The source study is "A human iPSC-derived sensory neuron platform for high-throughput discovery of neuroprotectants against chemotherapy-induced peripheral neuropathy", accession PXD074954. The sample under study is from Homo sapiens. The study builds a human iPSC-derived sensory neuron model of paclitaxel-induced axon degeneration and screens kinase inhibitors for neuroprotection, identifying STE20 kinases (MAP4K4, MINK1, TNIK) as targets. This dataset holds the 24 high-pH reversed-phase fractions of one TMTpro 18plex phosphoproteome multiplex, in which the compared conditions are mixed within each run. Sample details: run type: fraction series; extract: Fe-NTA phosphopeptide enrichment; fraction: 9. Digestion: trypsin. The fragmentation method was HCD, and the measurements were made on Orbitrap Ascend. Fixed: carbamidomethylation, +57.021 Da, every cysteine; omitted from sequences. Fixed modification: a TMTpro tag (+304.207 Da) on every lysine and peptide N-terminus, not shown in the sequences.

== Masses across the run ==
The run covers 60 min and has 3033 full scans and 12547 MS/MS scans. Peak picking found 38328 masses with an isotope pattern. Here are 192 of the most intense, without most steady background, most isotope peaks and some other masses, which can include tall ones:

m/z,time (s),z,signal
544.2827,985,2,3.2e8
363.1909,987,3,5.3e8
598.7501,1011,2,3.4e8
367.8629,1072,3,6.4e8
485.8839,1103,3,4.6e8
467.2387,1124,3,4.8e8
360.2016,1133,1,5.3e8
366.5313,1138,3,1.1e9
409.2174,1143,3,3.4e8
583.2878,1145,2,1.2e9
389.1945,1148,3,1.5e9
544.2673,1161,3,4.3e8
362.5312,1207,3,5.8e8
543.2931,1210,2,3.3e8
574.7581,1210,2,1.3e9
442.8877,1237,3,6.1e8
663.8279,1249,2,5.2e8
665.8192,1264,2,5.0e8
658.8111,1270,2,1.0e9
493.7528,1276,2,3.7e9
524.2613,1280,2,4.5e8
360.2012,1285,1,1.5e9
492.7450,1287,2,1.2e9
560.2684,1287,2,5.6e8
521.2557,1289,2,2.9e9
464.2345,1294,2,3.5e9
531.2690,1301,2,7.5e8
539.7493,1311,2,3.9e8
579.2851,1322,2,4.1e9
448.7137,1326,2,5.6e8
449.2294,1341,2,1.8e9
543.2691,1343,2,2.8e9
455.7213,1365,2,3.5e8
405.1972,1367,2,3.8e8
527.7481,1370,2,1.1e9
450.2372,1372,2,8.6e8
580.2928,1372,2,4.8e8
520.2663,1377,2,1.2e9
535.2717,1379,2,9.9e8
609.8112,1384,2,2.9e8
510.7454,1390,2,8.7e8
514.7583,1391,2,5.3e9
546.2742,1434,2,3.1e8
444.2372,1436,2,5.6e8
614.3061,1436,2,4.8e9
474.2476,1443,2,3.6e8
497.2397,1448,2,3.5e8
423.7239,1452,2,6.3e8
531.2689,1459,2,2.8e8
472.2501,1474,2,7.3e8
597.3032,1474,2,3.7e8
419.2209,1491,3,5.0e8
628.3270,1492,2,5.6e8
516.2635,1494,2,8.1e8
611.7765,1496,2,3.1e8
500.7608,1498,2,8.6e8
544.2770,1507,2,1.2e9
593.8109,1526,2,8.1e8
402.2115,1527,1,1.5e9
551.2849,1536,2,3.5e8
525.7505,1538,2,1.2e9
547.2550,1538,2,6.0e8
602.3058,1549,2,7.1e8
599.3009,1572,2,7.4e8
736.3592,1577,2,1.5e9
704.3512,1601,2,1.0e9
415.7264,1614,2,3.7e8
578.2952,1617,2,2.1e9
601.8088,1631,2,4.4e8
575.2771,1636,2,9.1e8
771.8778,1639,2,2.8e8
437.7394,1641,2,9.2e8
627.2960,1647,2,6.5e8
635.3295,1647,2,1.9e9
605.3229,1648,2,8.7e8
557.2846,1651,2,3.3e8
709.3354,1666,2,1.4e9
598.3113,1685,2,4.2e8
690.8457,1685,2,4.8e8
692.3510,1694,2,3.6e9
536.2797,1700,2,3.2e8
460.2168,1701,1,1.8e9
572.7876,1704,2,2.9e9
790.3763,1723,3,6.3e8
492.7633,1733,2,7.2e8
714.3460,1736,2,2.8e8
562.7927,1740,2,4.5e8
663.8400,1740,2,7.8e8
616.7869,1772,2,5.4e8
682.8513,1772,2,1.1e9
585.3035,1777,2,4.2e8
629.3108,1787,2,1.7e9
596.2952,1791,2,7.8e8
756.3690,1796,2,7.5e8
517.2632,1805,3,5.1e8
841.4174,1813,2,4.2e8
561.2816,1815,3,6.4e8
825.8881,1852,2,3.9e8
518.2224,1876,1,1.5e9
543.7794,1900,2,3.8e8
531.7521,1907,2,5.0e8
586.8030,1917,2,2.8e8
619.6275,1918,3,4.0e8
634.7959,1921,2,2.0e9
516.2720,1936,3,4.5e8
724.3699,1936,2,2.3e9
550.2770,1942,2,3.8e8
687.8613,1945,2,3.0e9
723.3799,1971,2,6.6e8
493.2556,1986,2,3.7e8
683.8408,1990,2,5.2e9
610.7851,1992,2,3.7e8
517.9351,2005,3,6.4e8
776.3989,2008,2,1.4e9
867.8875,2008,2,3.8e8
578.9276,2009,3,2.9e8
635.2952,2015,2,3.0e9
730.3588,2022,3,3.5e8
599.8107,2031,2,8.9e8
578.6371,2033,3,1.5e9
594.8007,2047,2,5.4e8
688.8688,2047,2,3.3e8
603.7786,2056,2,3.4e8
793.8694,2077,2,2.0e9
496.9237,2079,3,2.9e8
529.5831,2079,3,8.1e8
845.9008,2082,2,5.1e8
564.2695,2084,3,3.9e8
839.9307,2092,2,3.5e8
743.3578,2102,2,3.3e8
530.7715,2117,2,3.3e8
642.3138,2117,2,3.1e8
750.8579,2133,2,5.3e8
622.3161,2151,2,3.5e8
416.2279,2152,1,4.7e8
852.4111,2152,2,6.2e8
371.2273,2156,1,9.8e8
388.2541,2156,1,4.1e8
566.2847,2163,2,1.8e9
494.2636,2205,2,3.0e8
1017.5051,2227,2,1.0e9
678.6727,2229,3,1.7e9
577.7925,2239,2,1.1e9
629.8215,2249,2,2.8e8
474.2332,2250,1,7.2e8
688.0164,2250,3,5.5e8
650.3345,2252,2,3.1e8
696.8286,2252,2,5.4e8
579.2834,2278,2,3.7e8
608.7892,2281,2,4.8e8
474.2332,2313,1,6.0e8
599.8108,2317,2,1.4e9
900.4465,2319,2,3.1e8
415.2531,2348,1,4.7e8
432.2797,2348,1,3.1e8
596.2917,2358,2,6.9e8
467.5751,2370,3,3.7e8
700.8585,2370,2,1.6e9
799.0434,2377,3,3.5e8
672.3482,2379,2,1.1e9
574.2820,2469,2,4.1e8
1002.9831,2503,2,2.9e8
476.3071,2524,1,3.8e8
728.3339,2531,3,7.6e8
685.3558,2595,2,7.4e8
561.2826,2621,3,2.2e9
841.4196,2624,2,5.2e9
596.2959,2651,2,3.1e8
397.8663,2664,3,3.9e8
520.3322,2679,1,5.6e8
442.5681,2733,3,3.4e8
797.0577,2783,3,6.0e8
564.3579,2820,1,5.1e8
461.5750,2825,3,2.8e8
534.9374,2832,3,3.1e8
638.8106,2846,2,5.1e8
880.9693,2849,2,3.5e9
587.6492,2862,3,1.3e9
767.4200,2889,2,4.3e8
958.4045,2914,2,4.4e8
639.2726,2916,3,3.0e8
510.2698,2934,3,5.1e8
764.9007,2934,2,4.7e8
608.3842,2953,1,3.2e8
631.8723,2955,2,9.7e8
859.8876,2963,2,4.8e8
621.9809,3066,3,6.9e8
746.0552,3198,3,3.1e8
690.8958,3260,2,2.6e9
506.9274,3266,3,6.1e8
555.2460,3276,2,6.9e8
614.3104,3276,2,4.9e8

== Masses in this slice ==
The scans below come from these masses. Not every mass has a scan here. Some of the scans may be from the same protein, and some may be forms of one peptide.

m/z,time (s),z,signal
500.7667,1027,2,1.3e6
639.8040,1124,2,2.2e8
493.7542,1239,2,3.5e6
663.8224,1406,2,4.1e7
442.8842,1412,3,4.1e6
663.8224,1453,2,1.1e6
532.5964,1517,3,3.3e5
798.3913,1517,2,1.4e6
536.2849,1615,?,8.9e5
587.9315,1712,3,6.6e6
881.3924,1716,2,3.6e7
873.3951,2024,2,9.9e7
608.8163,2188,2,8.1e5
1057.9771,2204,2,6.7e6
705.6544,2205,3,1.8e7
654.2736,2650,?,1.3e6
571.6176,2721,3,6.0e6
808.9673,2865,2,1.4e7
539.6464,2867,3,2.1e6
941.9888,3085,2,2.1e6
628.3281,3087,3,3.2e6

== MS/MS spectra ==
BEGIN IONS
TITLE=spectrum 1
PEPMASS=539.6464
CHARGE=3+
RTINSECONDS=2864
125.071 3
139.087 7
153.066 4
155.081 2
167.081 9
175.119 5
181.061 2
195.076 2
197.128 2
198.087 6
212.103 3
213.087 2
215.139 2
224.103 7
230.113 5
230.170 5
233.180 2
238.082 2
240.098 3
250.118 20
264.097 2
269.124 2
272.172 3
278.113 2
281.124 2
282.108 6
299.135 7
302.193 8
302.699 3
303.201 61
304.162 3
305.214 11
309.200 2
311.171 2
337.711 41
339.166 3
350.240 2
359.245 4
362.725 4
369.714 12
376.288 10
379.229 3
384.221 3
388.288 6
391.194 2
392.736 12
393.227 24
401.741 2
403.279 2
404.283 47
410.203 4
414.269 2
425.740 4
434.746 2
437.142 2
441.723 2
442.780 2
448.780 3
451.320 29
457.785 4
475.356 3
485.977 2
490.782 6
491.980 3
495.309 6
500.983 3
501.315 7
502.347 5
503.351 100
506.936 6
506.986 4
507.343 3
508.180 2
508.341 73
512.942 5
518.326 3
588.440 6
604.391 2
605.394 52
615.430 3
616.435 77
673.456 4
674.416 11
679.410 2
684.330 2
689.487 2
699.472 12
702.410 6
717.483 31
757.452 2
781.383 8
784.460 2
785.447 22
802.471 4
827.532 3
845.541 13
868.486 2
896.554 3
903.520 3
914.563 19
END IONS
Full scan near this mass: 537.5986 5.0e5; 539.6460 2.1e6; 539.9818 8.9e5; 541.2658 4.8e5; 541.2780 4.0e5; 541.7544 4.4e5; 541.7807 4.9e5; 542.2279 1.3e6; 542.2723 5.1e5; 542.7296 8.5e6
Peptide call: VVITQS[Phospho]PGK [0.99]
Source protein: Transmembrane protein 185A (TMEM185A, Q8NFB2) (or a close relative)
Fragment matches: [(451.320, "y1"), (508.341, "y2"), (605.394, "y3"), (303.201, "y3++"), (404.283, "b1"), (503.351, "b2"), (616.435, "b3"), (717.483, "b4"), (845.541, "b5"), (674.416, "y4-H3PO4"), (337.711, "y4-H3PO4++"), (802.471, "y5-H3PO4"), (401.741, "y5-H3PO4++"), (441.723, "y5-H2O++"), (903.520, "y6-H3PO4"), (699.472, "b4-H2O"), (827.532, "b5-H2O"), (914.563, "b6-H3PO4"), (376.288, "a1"), (475.356, "a2"), (588.440, "a3"), (689.487, "a4"), (506.986, "precursor-H3PO4+++"), (155.081, "internal PG"), (197.128, "internal IT-H2O"), (212.103, "internal TQ-H2O"), (215.139, "internal IT"), (230.113, "internal TQ"), (305.214, "cleaved tag")]

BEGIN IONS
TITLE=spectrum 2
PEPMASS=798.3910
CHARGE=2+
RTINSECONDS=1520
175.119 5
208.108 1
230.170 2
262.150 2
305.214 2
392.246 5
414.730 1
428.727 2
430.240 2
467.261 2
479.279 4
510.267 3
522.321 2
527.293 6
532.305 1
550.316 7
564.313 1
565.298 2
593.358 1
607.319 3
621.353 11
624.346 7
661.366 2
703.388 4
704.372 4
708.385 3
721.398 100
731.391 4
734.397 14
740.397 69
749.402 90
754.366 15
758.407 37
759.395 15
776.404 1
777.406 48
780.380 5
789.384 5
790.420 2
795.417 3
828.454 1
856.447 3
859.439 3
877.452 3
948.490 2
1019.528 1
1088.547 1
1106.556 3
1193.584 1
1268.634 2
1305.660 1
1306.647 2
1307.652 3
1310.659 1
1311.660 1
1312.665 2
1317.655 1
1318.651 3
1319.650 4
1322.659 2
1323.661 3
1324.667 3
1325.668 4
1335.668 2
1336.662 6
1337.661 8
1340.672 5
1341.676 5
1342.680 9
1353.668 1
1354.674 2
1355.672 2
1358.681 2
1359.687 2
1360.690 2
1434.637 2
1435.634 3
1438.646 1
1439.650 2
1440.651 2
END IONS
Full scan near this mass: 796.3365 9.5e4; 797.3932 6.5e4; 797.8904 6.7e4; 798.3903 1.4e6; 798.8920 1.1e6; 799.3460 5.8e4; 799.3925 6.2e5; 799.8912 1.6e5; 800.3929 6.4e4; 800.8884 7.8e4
Peptide call: SSAASS[Phospho]PPPPASR [0.98]
Source protein: Helicase SRCAP (SRCAP, Q6ZRS2)
Fragment matches: [(175.119, "y1"), (262.150, "y2"), (430.240, "y4"), (527.293, "y5"), (624.346, "y6"), (721.398, "y7"), (392.246, "b1"), (479.279, "b2"), (550.316, "b3"), (621.353, "b4"), (708.385, "b5"), (510.267, "y5-NH3"), (607.319, "y6-NH3"), (703.388, "y7-H2O"), (704.372, "y7-NH3"), (790.420, "y8-H3PO4"), (877.452, "y9-H3PO4"), (948.490, "y10-H3PO4"), (1019.528, "y11-H3PO4"), (1106.556, "y12-H3PO4"), (532.305, "b3-H2O"), (777.406, "b6-H3PO4"), (522.321, "a3"), (593.358, "a4"), (749.402, "precursor-H3PO4++"), (789.384, "precursor-H2O++"), (305.214, "cleaved tag")]

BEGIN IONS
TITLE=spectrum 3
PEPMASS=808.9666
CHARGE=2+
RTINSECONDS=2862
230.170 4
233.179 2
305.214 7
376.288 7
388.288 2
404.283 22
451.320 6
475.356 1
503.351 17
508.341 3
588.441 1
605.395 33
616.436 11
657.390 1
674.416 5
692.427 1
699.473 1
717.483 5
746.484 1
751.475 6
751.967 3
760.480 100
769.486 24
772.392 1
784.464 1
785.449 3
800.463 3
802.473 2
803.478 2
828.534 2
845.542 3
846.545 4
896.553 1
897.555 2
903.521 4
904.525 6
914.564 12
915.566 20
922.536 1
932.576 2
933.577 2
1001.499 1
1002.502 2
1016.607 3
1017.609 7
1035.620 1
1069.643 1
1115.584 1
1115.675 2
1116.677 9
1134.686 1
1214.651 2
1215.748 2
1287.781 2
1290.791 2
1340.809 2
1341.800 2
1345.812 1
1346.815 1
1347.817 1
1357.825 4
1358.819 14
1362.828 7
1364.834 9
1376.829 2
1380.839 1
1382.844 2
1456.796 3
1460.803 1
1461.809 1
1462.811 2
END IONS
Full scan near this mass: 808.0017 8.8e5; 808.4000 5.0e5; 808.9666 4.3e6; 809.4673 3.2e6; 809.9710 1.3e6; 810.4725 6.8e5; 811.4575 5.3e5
Same neutral mass as scan 1, at another charge and at about the same time. Shared peaks include that scan's b1, b2, b3, b4, b5, y1, y2 and y3.
Peptide call: VVITQS[Phospho]PGK [0.99]
Source protein: Transmembrane protein 185A (TMEM185A, Q8NFB2) (or a close relative)
Fragment matches: [(451.320, "y1"), (508.341, "y2"), (605.395, "y3"), (772.392, "y4"), (1001.499, "y6"), (404.283, "b1"), (503.351, "b2"), (616.436, "b3"), (717.483, "b4"), (845.542, "b5"), (674.416, "y4-H3PO4"), (802.473, "y5-H3PO4"), (903.521, "y6-H3PO4"), (1016.607, "y7-H3PO4"), (1115.675, "y8-H3PO4"), (699.473, "b4-H2O"), (914.564, "b6-H3PO4"), (376.288, "a1"), (475.356, "a2"), (588.441, "a3"), (305.214, "cleaved tag")]

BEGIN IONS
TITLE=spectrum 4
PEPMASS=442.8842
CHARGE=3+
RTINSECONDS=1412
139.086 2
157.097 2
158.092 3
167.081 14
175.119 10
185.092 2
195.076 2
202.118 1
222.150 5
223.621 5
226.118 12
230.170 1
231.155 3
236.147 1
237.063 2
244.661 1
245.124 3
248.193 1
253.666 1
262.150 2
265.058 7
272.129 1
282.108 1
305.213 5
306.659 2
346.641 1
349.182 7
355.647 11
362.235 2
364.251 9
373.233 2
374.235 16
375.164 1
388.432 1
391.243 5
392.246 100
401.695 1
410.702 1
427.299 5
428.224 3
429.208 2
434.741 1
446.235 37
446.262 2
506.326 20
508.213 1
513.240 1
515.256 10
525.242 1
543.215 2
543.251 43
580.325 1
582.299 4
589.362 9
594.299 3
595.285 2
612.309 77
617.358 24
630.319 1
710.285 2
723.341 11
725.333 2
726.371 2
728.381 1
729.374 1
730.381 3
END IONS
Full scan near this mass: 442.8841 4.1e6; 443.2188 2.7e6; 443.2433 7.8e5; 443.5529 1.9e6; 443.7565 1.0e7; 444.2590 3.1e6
Peptide call: SPQPS[Phospho]PSSR [0.99]
Source protein: FERM, ARHGEF and pleckstrin domain-containing protein 2 (FARP2, O94887)
Fragment matches: [(175.119, "y1"), (262.150, "y2"), (349.182, "y3"), (446.235, "y4"), (223.621, "y4++"), (710.285, "y6"), (355.647, "y6++"), (392.246, "b1"), (617.358, "b3"), (158.092, "y1-NH3"), (245.124, "y2-NH3"), (428.224, "y4-H2O"), (429.208, "y4-NH3"), (515.256, "y5-H3PO4"), (612.309, "y6-H3PO4"), (306.659, "y6-H3PO4++"), (346.641, "y6-H2O++"), (364.251, "a1"), (589.362, "a3"), (157.097, "internal PS-CO"), (167.081, "internal PS-H2O"), (185.092, "internal PS"), (226.118, "internal PQ"), (237.063, "internal PS[Phospho]-CO"), (265.058, "internal PS[Phospho]"), (305.213, "cleaved tag")]

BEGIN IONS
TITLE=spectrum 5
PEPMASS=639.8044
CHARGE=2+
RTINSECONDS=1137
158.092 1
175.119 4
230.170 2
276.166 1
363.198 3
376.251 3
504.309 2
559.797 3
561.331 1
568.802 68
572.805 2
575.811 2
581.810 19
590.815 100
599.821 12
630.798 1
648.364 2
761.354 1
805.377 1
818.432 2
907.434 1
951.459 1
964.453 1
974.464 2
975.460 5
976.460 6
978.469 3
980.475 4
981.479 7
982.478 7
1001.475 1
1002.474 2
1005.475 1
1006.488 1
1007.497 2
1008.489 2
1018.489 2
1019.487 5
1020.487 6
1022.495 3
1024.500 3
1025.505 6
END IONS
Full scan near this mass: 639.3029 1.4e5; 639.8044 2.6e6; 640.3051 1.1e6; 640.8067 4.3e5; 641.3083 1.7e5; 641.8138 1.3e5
Peptide call: AQGSTS[Phospho]STR [0.60]; or AQGST[Phospho]SSTR [0.35]
Source protein: Tyrosine-protein phosphatase non-receptor type substrate 1 (SIRPA, P78324)
Fragment matches under the best match: [(175.119, "y1"), (276.166, "y2"), (363.198, "y3"), (376.251, "b1"), (504.309, "b2"), (561.331, "b3"), (648.364, "b4"), (158.092, "y1-NH3"), (805.377, "y8-H3PO4"), (818.432, "b6-H3PO4"), (590.815, "precursor-H3PO4++"), (630.798, "precursor-H2O++")]

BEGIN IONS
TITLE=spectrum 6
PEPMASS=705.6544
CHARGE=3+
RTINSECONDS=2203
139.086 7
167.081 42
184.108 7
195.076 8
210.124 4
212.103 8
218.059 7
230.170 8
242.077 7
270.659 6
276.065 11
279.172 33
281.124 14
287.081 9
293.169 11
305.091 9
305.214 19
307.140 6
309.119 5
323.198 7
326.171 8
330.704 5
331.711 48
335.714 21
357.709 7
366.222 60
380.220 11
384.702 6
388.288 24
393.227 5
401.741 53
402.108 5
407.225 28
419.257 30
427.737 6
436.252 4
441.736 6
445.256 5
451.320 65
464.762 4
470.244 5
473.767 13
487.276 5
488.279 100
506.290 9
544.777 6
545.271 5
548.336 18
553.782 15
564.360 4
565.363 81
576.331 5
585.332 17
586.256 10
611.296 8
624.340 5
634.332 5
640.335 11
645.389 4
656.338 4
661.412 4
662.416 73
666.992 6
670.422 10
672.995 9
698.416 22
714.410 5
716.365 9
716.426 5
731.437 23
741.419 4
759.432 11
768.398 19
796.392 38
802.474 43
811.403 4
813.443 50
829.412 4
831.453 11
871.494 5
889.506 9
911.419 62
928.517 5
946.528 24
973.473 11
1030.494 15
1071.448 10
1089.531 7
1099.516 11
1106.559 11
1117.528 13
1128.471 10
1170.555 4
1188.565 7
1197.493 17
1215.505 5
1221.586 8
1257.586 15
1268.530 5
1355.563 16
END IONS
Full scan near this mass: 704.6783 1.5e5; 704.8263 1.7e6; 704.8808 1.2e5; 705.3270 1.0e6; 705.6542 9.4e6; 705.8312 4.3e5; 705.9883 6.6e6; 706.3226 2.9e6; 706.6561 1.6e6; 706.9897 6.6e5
Peptide call: NS[Phospho]PLDCGSAS[Phospho]PNK [0.99]
Source protein: Ankyrin repeat domain-containing protein 17 (ANKRD17, O75179)
Fragment matches: [(451.320, "y1"), (565.363, "y2"), (662.416, "y3"), (331.711, "y3++"), (829.412, "y4"), (419.257, "b1"), (586.256, "b2"), (796.392, "b4"), (911.419, "b5"), (1071.448, "b6"), (1128.471, "b7"), (1215.505, "b8"), (548.336, "y2-NH3"), (645.389, "y3-NH3"), (323.198, "y3-NH3++"), (731.437, "y4-H3PO4"), (811.403, "y4-H2O"), (366.222, "y4-H3PO4++"), (802.474, "y5-H3PO4"), (401.741, "y5-H3PO4++"), (889.506, "y6-H3PO4"), (445.256, "y6-H3PO4++"), (946.528, "y7-H3PO4"), (473.767, "y7-H3PO4++"), (1106.559, "y8-H3PO4"), (553.782, "y8-H3PO4++"), (1221.586, "y9-H3PO4"), (611.296, "y9-H3PO4++"), (716.365, "y11-H3PO4++"), (488.279, "b2-H3PO4"), (585.332, "b3-H3PO4"), (698.416, "b4-H3PO4"), (813.443, "b5-H3PO4"), (973.473, "b6-H3PO4"), (1030.494, "b7-H3PO4"), (1117.528, "b8-H3PO4"), (1197.493, "b8-H2O"), (1188.565, "b9-H3PO4"), (1268.530, "b9-H2O"), (1355.563, "b10-H3PO4"), (768.398, "a4"), (672.995, "precursor-H3PO4+++"), (184.108, "internal PN-CO"), (212.103, "internal PN"), (218.059, "internal CG"), (276.065, "internal DC"), (287.081, "internal CGS-H2O"), (305.091, "internal CGS"), (326.171, "internal PLD"), (305.214, "cleaved tag")]

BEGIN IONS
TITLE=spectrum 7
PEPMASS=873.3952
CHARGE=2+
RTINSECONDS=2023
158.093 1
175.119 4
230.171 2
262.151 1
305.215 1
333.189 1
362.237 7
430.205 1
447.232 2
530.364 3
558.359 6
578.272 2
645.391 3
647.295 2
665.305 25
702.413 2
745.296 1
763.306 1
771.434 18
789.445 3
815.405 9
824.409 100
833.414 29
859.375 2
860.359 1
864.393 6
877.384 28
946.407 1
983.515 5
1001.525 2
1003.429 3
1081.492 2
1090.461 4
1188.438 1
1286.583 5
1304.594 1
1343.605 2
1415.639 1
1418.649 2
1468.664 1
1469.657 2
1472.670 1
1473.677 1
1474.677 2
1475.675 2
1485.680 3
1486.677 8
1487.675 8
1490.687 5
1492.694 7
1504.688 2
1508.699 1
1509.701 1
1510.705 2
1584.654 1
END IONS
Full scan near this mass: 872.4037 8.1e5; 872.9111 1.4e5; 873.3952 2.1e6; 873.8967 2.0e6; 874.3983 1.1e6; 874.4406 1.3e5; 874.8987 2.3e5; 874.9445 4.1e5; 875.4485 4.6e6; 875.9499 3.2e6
Peptide call: GPVSGS[Phospho]PDSMNASR [0.99]
Source protein: Inhibitor of nuclear factor kappa-B kinase subunit beta (IKBKB, O14920)
Fragment matches: [(175.119, "y1"), (262.151, "y2"), (333.189, "y3"), (447.232, "y4"), (578.272, "y5"), (665.305, "y6"), (877.384, "y8"), (1188.438, "y11"), (362.237, "b1"), (558.359, "b3"), (645.391, "b4"), (702.413, "b5"), (1081.492, "b8"), (158.093, "y1-NH3"), (430.205, "y4-NH3"), (647.295, "y6-H2O"), (763.306, "y7-NH3"), (859.375, "y8-H2O"), (860.359, "y8-NH3"), (946.407, "y9-H3PO4"), (1003.429, "y10-H3PO4"), (1090.461, "y11-H3PO4"), (1286.583, "y13-H3PO4"), (771.434, "b6-H3PO4"), (983.515, "b8-H3PO4"), (530.364, "a3"), (824.409, "precursor-H3PO4++"), (864.393, "precursor-H2O++"), (305.215, "cleaved tag")]

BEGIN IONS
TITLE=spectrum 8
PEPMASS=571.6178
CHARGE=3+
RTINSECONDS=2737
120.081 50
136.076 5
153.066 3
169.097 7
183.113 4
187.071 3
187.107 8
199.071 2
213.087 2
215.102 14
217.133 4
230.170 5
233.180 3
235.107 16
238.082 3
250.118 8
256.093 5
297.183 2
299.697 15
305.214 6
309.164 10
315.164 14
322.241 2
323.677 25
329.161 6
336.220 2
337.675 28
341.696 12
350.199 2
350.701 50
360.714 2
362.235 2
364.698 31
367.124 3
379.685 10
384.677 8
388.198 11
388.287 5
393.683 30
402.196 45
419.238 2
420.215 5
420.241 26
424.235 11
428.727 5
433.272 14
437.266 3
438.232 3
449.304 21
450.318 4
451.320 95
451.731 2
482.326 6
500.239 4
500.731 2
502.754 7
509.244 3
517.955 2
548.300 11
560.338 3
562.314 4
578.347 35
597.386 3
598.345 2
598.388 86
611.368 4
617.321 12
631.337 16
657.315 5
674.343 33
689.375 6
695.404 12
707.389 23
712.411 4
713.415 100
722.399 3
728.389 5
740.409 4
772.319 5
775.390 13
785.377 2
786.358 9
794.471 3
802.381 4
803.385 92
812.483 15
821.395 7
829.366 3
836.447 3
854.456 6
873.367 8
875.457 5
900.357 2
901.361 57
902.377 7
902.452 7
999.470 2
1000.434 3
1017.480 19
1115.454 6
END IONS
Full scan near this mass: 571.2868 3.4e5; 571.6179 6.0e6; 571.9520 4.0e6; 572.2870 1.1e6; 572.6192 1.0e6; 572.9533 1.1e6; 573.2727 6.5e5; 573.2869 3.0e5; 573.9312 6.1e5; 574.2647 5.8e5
Peptide call: DQS[Phospho]GEVDFK [0.99]
Source protein: Phosphorylase b kinase regulatory subunit alpha, skeletal muscle isoform (PHKA1, P46020)
Fragment matches: [(451.320, "y1"), (598.388, "y2"), (299.697, "y2++"), (713.415, "y3"), (812.483, "y4"), (420.241, "b1"), (548.300, "b2"), (772.319, "b4"), (901.361, "b5"), (1000.434, "b6"), (1115.454, "b7"), (695.404, "y3-H2O"), (794.471, "y4-H2O"), (617.321, "b3-H3PO4"), (674.343, "b4-H3PO4"), (803.385, "b5-H3PO4"), (902.452, "b6-H3PO4"), (1017.480, "b7-H3PO4"), (873.367, "a5"), (187.071, "internal GE"), (187.107, "internal VD-CO"), (215.102, "internal VD"), (120.081, "imm(F)"), (305.214, "cleaved tag")]

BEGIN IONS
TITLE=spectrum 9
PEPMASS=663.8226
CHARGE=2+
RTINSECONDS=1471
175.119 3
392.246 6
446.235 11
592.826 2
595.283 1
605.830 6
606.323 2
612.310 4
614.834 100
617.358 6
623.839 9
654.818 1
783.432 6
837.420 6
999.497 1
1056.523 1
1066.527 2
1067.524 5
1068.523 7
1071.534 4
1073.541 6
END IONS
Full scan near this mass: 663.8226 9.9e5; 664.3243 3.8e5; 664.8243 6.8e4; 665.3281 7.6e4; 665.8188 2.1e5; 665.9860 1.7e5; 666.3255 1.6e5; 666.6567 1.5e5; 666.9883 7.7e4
The same neutral mass as scan 4, at another charge. Shared peaks include that scan's b1, b3, y1 and y4.
Peptide call: SPQPS[Phospho]PSSR [0.99]
Source protein: FERM, ARHGEF and pleckstrin domain-containing protein 2 (FARP2, O94887)
Fragment matches: [(175.119, "y1"), (446.235, "y4"), (392.246, "b1"), (617.358, "b3"), (612.310, "y6-H3PO4"), (837.420, "y8-H3PO4"), (783.432, "b5-H3PO4"), (614.834, "precursor-H3PO4++"), (654.818, "precursor-H2O++")]

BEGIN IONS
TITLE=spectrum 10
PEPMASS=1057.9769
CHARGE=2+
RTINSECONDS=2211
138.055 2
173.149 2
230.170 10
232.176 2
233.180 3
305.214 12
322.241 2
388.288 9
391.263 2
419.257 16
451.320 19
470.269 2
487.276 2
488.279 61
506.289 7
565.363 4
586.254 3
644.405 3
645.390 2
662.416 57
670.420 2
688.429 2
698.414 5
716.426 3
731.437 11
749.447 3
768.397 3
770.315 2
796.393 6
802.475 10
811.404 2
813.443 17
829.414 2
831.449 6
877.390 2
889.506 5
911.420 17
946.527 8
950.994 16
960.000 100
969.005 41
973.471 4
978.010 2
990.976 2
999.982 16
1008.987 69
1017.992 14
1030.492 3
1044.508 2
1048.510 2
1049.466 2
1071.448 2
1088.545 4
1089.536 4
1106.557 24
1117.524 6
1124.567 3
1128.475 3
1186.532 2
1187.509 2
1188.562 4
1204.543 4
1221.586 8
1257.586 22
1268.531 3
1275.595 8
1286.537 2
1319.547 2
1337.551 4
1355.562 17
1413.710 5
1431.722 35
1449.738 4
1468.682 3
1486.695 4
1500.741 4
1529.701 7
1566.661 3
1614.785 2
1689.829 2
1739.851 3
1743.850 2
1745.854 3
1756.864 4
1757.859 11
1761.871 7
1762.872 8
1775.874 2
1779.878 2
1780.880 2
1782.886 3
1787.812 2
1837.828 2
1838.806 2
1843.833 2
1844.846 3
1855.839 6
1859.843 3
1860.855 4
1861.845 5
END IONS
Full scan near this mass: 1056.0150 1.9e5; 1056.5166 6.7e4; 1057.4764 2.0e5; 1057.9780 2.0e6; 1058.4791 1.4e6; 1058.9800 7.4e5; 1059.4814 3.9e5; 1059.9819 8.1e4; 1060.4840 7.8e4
Same neutral mass as scan 6, at another charge and at about the same time. The peaks in common include scan 6's b4, b5, b6, b7, y1, y2, y3 and y4.
Peptide call: NS[Phospho]PLDCGSAS[Phospho]PNK [0.99]
Source protein: Ankyrin repeat domain-containing protein 17 (ANKRD17, O75179)
Fragment matches: [(451.320, "y1"), (565.363, "y2"), (662.416, "y3"), (829.414, "y4"), (1044.508, "y7"), (1204.543, "y8"), (1529.701, "y11"), (419.257, "b1"), (586.254, "b2"), (796.393, "b4"), (911.420, "b5"), (1071.448, "b6"), (1128.475, "b7"), (1286.537, "b9"), (644.405, "y3-H2O"), (645.390, "y3-NH3"), (731.437, "y4-H3PO4"), (811.404, "y4-H2O"), (802.475, "y5-H3PO4"), (889.506, "y6-H3PO4"), (946.527, "y7-H3PO4"), (1106.557, "y8-H3PO4"), (1186.532, "y8-H2O"), (1187.509, "y8-NH3"), (1221.586, "y9-H3PO4"), (1431.722, "y11-H3PO4"), (488.279, "b2-H3PO4"), (698.414, "b4-H3PO4"), (813.443, "b5-H3PO4"), (973.471, "b6-H3PO4"), (1030.492, "b7-H3PO4"), (1117.524, "b8-H3PO4"), (1188.562, "b9-H3PO4"), (1268.531, "b9-H2O"), (1355.562, "b10-H3PO4"), (1566.661, "b12-H3PO4"), (391.263, "a1"), (768.397, "a4"), (1008.987, "precursor-H3PO4++"), (1049.466, "precursor-NH3++"), (305.214, "cleaved tag")]

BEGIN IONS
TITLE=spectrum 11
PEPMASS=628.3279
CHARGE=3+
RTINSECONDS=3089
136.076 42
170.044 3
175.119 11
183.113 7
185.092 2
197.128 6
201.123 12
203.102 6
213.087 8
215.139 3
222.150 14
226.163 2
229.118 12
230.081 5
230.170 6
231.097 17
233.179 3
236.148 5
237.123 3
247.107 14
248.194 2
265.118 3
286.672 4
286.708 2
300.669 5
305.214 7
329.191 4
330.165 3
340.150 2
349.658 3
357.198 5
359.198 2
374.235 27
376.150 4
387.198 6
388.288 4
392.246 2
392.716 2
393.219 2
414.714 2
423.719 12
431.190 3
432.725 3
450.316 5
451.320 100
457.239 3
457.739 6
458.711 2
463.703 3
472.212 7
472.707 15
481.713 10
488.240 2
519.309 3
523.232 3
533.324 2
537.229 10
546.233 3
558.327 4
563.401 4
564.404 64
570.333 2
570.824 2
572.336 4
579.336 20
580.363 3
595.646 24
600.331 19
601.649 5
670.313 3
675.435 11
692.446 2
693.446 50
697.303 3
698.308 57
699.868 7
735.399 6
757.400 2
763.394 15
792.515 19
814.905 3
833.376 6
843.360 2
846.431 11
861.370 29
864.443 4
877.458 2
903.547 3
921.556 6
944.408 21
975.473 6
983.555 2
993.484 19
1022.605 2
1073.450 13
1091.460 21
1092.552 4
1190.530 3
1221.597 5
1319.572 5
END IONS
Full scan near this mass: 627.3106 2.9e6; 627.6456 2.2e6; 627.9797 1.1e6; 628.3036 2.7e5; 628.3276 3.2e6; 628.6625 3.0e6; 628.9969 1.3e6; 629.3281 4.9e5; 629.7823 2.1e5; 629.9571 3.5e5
Peptide call: S[Phospho]PEYTEVELK [0.99]
Source protein: RNA-binding protein 20 (RBM20, Q5T481)
Fragment matches: [(451.320, "y1"), (226.163, "y1++"), (564.404, "y2"), (693.446, "y3"), (792.515, "y4"), (921.556, "y5"), (1022.605, "y6"), (472.212, "b1"), (698.308, "b3"), (861.370, "b4"), (1091.460, "b6"), (1190.530, "b7"), (1319.572, "b8"), (675.435, "y3-H2O"), (903.547, "y5-H2O"), (600.331, "b3-H3PO4"), (763.394, "b4-H3PO4"), (843.360, "b4-H2O"), (864.443, "b5-H3PO4"), (944.408, "b5-H2O"), (993.484, "b6-H3PO4"), (1073.450, "b6-H2O"), (1092.552, "b7-H3PO4"), (1221.597, "b8-H3PO4"), (670.313, "a3"), (833.376, "a4"), (201.123, "internal EV-CO"), (203.102, "internal TE-CO"), (213.087, "internal TE-H2O"), (229.118, "internal EV"), (231.097, "internal TE"), (237.123, "internal YT-CO"), (247.107, "internal YT-H2O"), (265.118, "internal YT"), (330.165, "internal TEV"), (136.076, "imm(Y)"), (305.214, "cleaved tag")]

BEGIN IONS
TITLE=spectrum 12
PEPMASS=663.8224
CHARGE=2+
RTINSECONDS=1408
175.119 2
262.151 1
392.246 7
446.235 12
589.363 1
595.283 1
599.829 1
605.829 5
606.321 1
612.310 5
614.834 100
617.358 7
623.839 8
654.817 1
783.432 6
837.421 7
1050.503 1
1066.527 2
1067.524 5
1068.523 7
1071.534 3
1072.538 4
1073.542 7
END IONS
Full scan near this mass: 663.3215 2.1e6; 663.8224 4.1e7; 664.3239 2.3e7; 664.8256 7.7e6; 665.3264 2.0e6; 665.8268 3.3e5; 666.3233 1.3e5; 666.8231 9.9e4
The same precursor as scan 9. Recurring here: scan 9's b1, b3, y1 and y4.
Peptide call: SPQPS[Phospho]PSSR [0.99]
Source protein: FERM, ARHGEF and pleckstrin domain-containing protein 2 (FARP2, O94887)
Fragment matches: [(175.119, "y1"), (262.151, "y2"), (446.235, "y4"), (392.246, "b1"), (617.358, "b3"), (612.310, "y6-H3PO4"), (837.421, "y8-H3PO4"), (783.432, "b5-H3PO4"), (589.363, "a3"), (614.834, "precursor-H3PO4++"), (654.817, "precursor-H2O++")]

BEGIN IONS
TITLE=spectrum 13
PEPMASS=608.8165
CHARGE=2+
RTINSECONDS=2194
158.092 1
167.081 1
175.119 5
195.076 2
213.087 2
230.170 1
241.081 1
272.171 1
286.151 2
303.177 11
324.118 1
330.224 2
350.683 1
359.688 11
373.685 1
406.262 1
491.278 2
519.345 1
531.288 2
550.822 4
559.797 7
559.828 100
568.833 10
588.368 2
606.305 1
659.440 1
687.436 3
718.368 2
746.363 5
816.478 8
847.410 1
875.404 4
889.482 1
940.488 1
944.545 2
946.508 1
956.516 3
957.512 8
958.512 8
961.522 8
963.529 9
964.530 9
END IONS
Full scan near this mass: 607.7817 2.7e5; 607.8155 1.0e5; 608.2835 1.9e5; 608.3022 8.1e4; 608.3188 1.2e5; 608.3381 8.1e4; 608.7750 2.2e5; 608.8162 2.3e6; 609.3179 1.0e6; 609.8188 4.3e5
Peptide call: TLS[Phospho]VEQR [0.99]
Source protein: E3 ubiquitin-protein ligase RNF123 (RNF123, Q5XPI4)
Fragment matches: [(175.119, "y1"), (303.177, "y2"), (531.288, "y4"), (406.262, "b1"), (519.345, "b2"), (158.092, "y1-NH3"), (286.151, "y2-NH3"), (588.368, "b3-H3PO4"), (687.436, "b4-H3PO4"), (816.478, "b5-H3PO4"), (559.828, "precursor-H3PO4++")]

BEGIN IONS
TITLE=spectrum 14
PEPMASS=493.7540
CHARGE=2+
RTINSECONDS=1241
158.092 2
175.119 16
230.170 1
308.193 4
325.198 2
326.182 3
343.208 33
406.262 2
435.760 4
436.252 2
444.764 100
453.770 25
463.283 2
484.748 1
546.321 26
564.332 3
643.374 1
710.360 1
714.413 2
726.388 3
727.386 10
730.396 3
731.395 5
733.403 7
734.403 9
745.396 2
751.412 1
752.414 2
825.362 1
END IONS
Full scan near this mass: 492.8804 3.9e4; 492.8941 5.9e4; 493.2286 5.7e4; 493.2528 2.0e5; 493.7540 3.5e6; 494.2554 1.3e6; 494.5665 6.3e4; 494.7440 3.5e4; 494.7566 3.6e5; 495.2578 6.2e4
Peptide call: unidentified

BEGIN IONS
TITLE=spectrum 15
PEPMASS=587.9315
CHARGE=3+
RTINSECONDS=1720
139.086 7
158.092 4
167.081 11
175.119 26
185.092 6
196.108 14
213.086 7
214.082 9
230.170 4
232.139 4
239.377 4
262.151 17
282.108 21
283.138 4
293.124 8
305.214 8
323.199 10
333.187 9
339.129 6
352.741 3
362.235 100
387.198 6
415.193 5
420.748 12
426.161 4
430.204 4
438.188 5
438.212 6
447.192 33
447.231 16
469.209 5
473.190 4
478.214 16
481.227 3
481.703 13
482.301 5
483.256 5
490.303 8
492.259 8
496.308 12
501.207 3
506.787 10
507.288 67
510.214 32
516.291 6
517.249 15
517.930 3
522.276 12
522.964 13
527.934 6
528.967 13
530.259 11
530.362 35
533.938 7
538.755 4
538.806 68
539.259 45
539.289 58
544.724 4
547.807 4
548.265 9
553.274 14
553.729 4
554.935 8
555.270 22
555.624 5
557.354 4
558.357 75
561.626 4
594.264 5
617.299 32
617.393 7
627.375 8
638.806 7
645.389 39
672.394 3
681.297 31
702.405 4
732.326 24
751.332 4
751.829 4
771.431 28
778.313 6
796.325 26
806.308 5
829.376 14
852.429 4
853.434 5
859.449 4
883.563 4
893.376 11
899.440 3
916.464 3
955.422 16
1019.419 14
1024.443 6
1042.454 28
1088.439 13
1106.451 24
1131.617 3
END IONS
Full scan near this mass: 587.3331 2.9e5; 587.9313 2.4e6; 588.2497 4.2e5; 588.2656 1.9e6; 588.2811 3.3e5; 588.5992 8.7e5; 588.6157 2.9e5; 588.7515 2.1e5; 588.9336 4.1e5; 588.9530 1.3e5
Relative to scan 7, this peptide measures about 16.00 Da heavier. Shared peaks include that scan's b1, b3, b4, b5, y1, y2, y3 and y4. Shifted by that mass: scan 7's y5 to 594.264, y6 to 681.297, y8 to 893.376.
Peptide call: GPVSGS[Phospho]PDSM[Oxidation]NASR [0.99]
Source protein: Inhibitor of nuclear factor kappa-B kinase subunit beta (IKBKB, O14920)
Fragment matches: [(175.119, "y1"), (262.151, "y2"), (333.187, "y3"), (447.231, "y4"), (594.264, "y5"), (681.297, "y6"), (796.325, "y7"), (893.376, "y8"), (447.192, "y8++"), (362.235, "b1"), (558.357, "b3"), (645.389, "b4"), (702.405, "b5"), (158.092, "y1-NH3"), (430.204, "y4-NH3"), (617.299, "y6-CH4SO"), (732.326, "y7-CH4SO"), (778.313, "y7-H2O"), (829.376, "y8-CH4SO"), (415.193, "y8-CH4SO++"), (438.188, "y8-H2O++"), (481.703, "y9-H3PO4++"), (1019.419, "y10-H3PO4"), (510.214, "y10-H3PO4++"), (1106.451, "y11-H3PO4"), (553.729, "y11-H3PO4++"), (627.375, "b4-H2O"), (771.431, "b6-H3PO4"), (530.362, "a3"), (617.393, "a4"), (555.270, "precursor-H3PO4+++"), (185.092, "internal PD-CO"), (213.086, "internal PD"), (305.214, "cleaved tag")]

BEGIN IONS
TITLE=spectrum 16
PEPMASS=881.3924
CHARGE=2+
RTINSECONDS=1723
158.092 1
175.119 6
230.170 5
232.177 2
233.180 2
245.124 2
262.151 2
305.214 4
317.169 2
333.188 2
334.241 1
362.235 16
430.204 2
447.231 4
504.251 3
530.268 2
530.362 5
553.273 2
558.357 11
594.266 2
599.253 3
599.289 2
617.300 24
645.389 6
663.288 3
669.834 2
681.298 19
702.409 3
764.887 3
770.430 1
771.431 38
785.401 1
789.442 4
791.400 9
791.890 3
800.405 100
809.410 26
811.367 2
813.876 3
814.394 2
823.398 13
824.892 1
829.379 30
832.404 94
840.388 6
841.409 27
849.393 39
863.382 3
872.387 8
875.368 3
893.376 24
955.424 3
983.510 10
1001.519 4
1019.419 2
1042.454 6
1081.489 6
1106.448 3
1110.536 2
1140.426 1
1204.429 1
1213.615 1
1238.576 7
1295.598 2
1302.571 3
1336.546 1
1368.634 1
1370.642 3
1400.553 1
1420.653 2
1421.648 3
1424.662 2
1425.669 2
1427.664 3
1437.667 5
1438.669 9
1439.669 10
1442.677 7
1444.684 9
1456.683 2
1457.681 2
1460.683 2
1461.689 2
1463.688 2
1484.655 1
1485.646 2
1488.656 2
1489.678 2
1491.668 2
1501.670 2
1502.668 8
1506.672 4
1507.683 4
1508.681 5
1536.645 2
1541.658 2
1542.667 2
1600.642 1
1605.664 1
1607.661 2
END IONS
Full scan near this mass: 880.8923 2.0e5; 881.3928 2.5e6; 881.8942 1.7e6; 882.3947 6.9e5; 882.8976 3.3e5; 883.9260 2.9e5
Same neutral mass as scan 15, at another charge and at about the same time. The peaks in common include scan 15's b5, y1, y2, y3, y4, y5, y6 and y8.
Peptide call: GPVSGS[Phospho]PDSM[Oxidation]NASR [0.99]
Source protein: Inhibitor of nuclear factor kappa-B kinase subunit beta (IKBKB, O14920)
Fragment matches: [(175.119, "y1"), (262.151, "y2"), (333.188, "y3"), (447.231, "y4"), (594.266, "y5"), (681.298, "y6"), (893.376, "y8"), (1204.429, "y11"), (1400.553, "y13"), (362.235, "b1"), (558.357, "b3"), (645.389, "b4"), (702.409, "b5"), (1081.489, "b8"), (158.092, "y1-NH3"), (245.124, "y2-NH3"), (430.204, "y4-NH3"), (530.268, "y5-CH4SO"), (617.300, "y6-CH4SO"), (663.288, "y6-H2O"), (829.379, "y8-CH4SO"), (875.368, "y8-H2O"), (1019.419, "y10-H3PO4"), (1106.448, "y11-H3PO4"), (1140.426, "y11-CH4SO"), (1302.571, "y13-H3PO4"), (1336.546, "y13-CH4SO"), (771.431, "b6-H3PO4"), (983.510, "b8-H3PO4"), (1489.678, "b13-H3PO4"), (334.241, "a1"), (530.362, "a3"), (832.404, "precursor-H3PO4++"), (849.393, "precursor-CH4SO++"), (872.387, "precursor-H2O++"), (305.214, "cleaved tag")]

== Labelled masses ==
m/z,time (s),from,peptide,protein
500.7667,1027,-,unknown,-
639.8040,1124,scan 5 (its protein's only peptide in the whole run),AQGSTS[Phospho]STR (site uncertain),SIRPA (rests on one peptide)
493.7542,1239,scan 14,unknown,-
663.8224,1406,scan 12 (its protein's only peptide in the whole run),SPQPS[Phospho]PSSR,FARP2 (rests on one peptide)
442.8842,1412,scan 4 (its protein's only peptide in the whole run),SPQPS[Phospho]PSSR,FARP2 (rests on one peptide)
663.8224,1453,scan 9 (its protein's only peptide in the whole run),SPQPS[Phospho]PSSR,FARP2 (rests on one peptide)
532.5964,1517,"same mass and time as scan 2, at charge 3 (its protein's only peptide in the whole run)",SSAASS[Phospho]PPPPASR,SRCAP (rests on one peptide)
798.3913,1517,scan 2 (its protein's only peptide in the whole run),SSAASS[Phospho]PPPPASR,SRCAP (rests on one peptide)
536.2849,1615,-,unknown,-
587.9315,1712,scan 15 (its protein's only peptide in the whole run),GPVSGS[Phospho]PDSM[Oxidation]NASR,IKBKB (rests on one peptide)
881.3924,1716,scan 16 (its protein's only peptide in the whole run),GPVSGS[Phospho]PDSM[Oxidation]NASR,IKBKB (rests on one peptide)
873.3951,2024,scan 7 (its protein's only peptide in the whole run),GPVSGS[Phospho]PDSMNASR,IKBKB (rests on one peptide)
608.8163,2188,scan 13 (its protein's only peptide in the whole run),TLS[Phospho]VEQR,RNF123 (rests on one peptide)
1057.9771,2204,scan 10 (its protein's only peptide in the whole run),NS[Phospho]PLDCGSAS[Phospho]PNK,ANKRD17 (rests on one peptide)
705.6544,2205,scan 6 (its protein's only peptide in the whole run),NS[Phospho]PLDCGSAS[Phospho]PNK,ANKRD17 (rests on one peptide)
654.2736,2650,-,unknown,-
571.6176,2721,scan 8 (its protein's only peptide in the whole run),DQS[Phospho]GEVDFK,PHKA1 (rests on one peptide)
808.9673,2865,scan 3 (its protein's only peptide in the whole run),VVITQS[Phospho]PGK,TMEM185A (or a close relative) (rests on one peptide)
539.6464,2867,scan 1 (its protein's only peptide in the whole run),VVITQS[Phospho]PGK,TMEM185A (or a close relative) (rests on one peptide)
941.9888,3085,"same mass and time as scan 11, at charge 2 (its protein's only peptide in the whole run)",S[Phospho]PEYTEVELK,RBM20 (rests on one peptide)
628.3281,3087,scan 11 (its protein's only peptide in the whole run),S[Phospho]PEYTEVELK,RBM20 (rests on one peptide)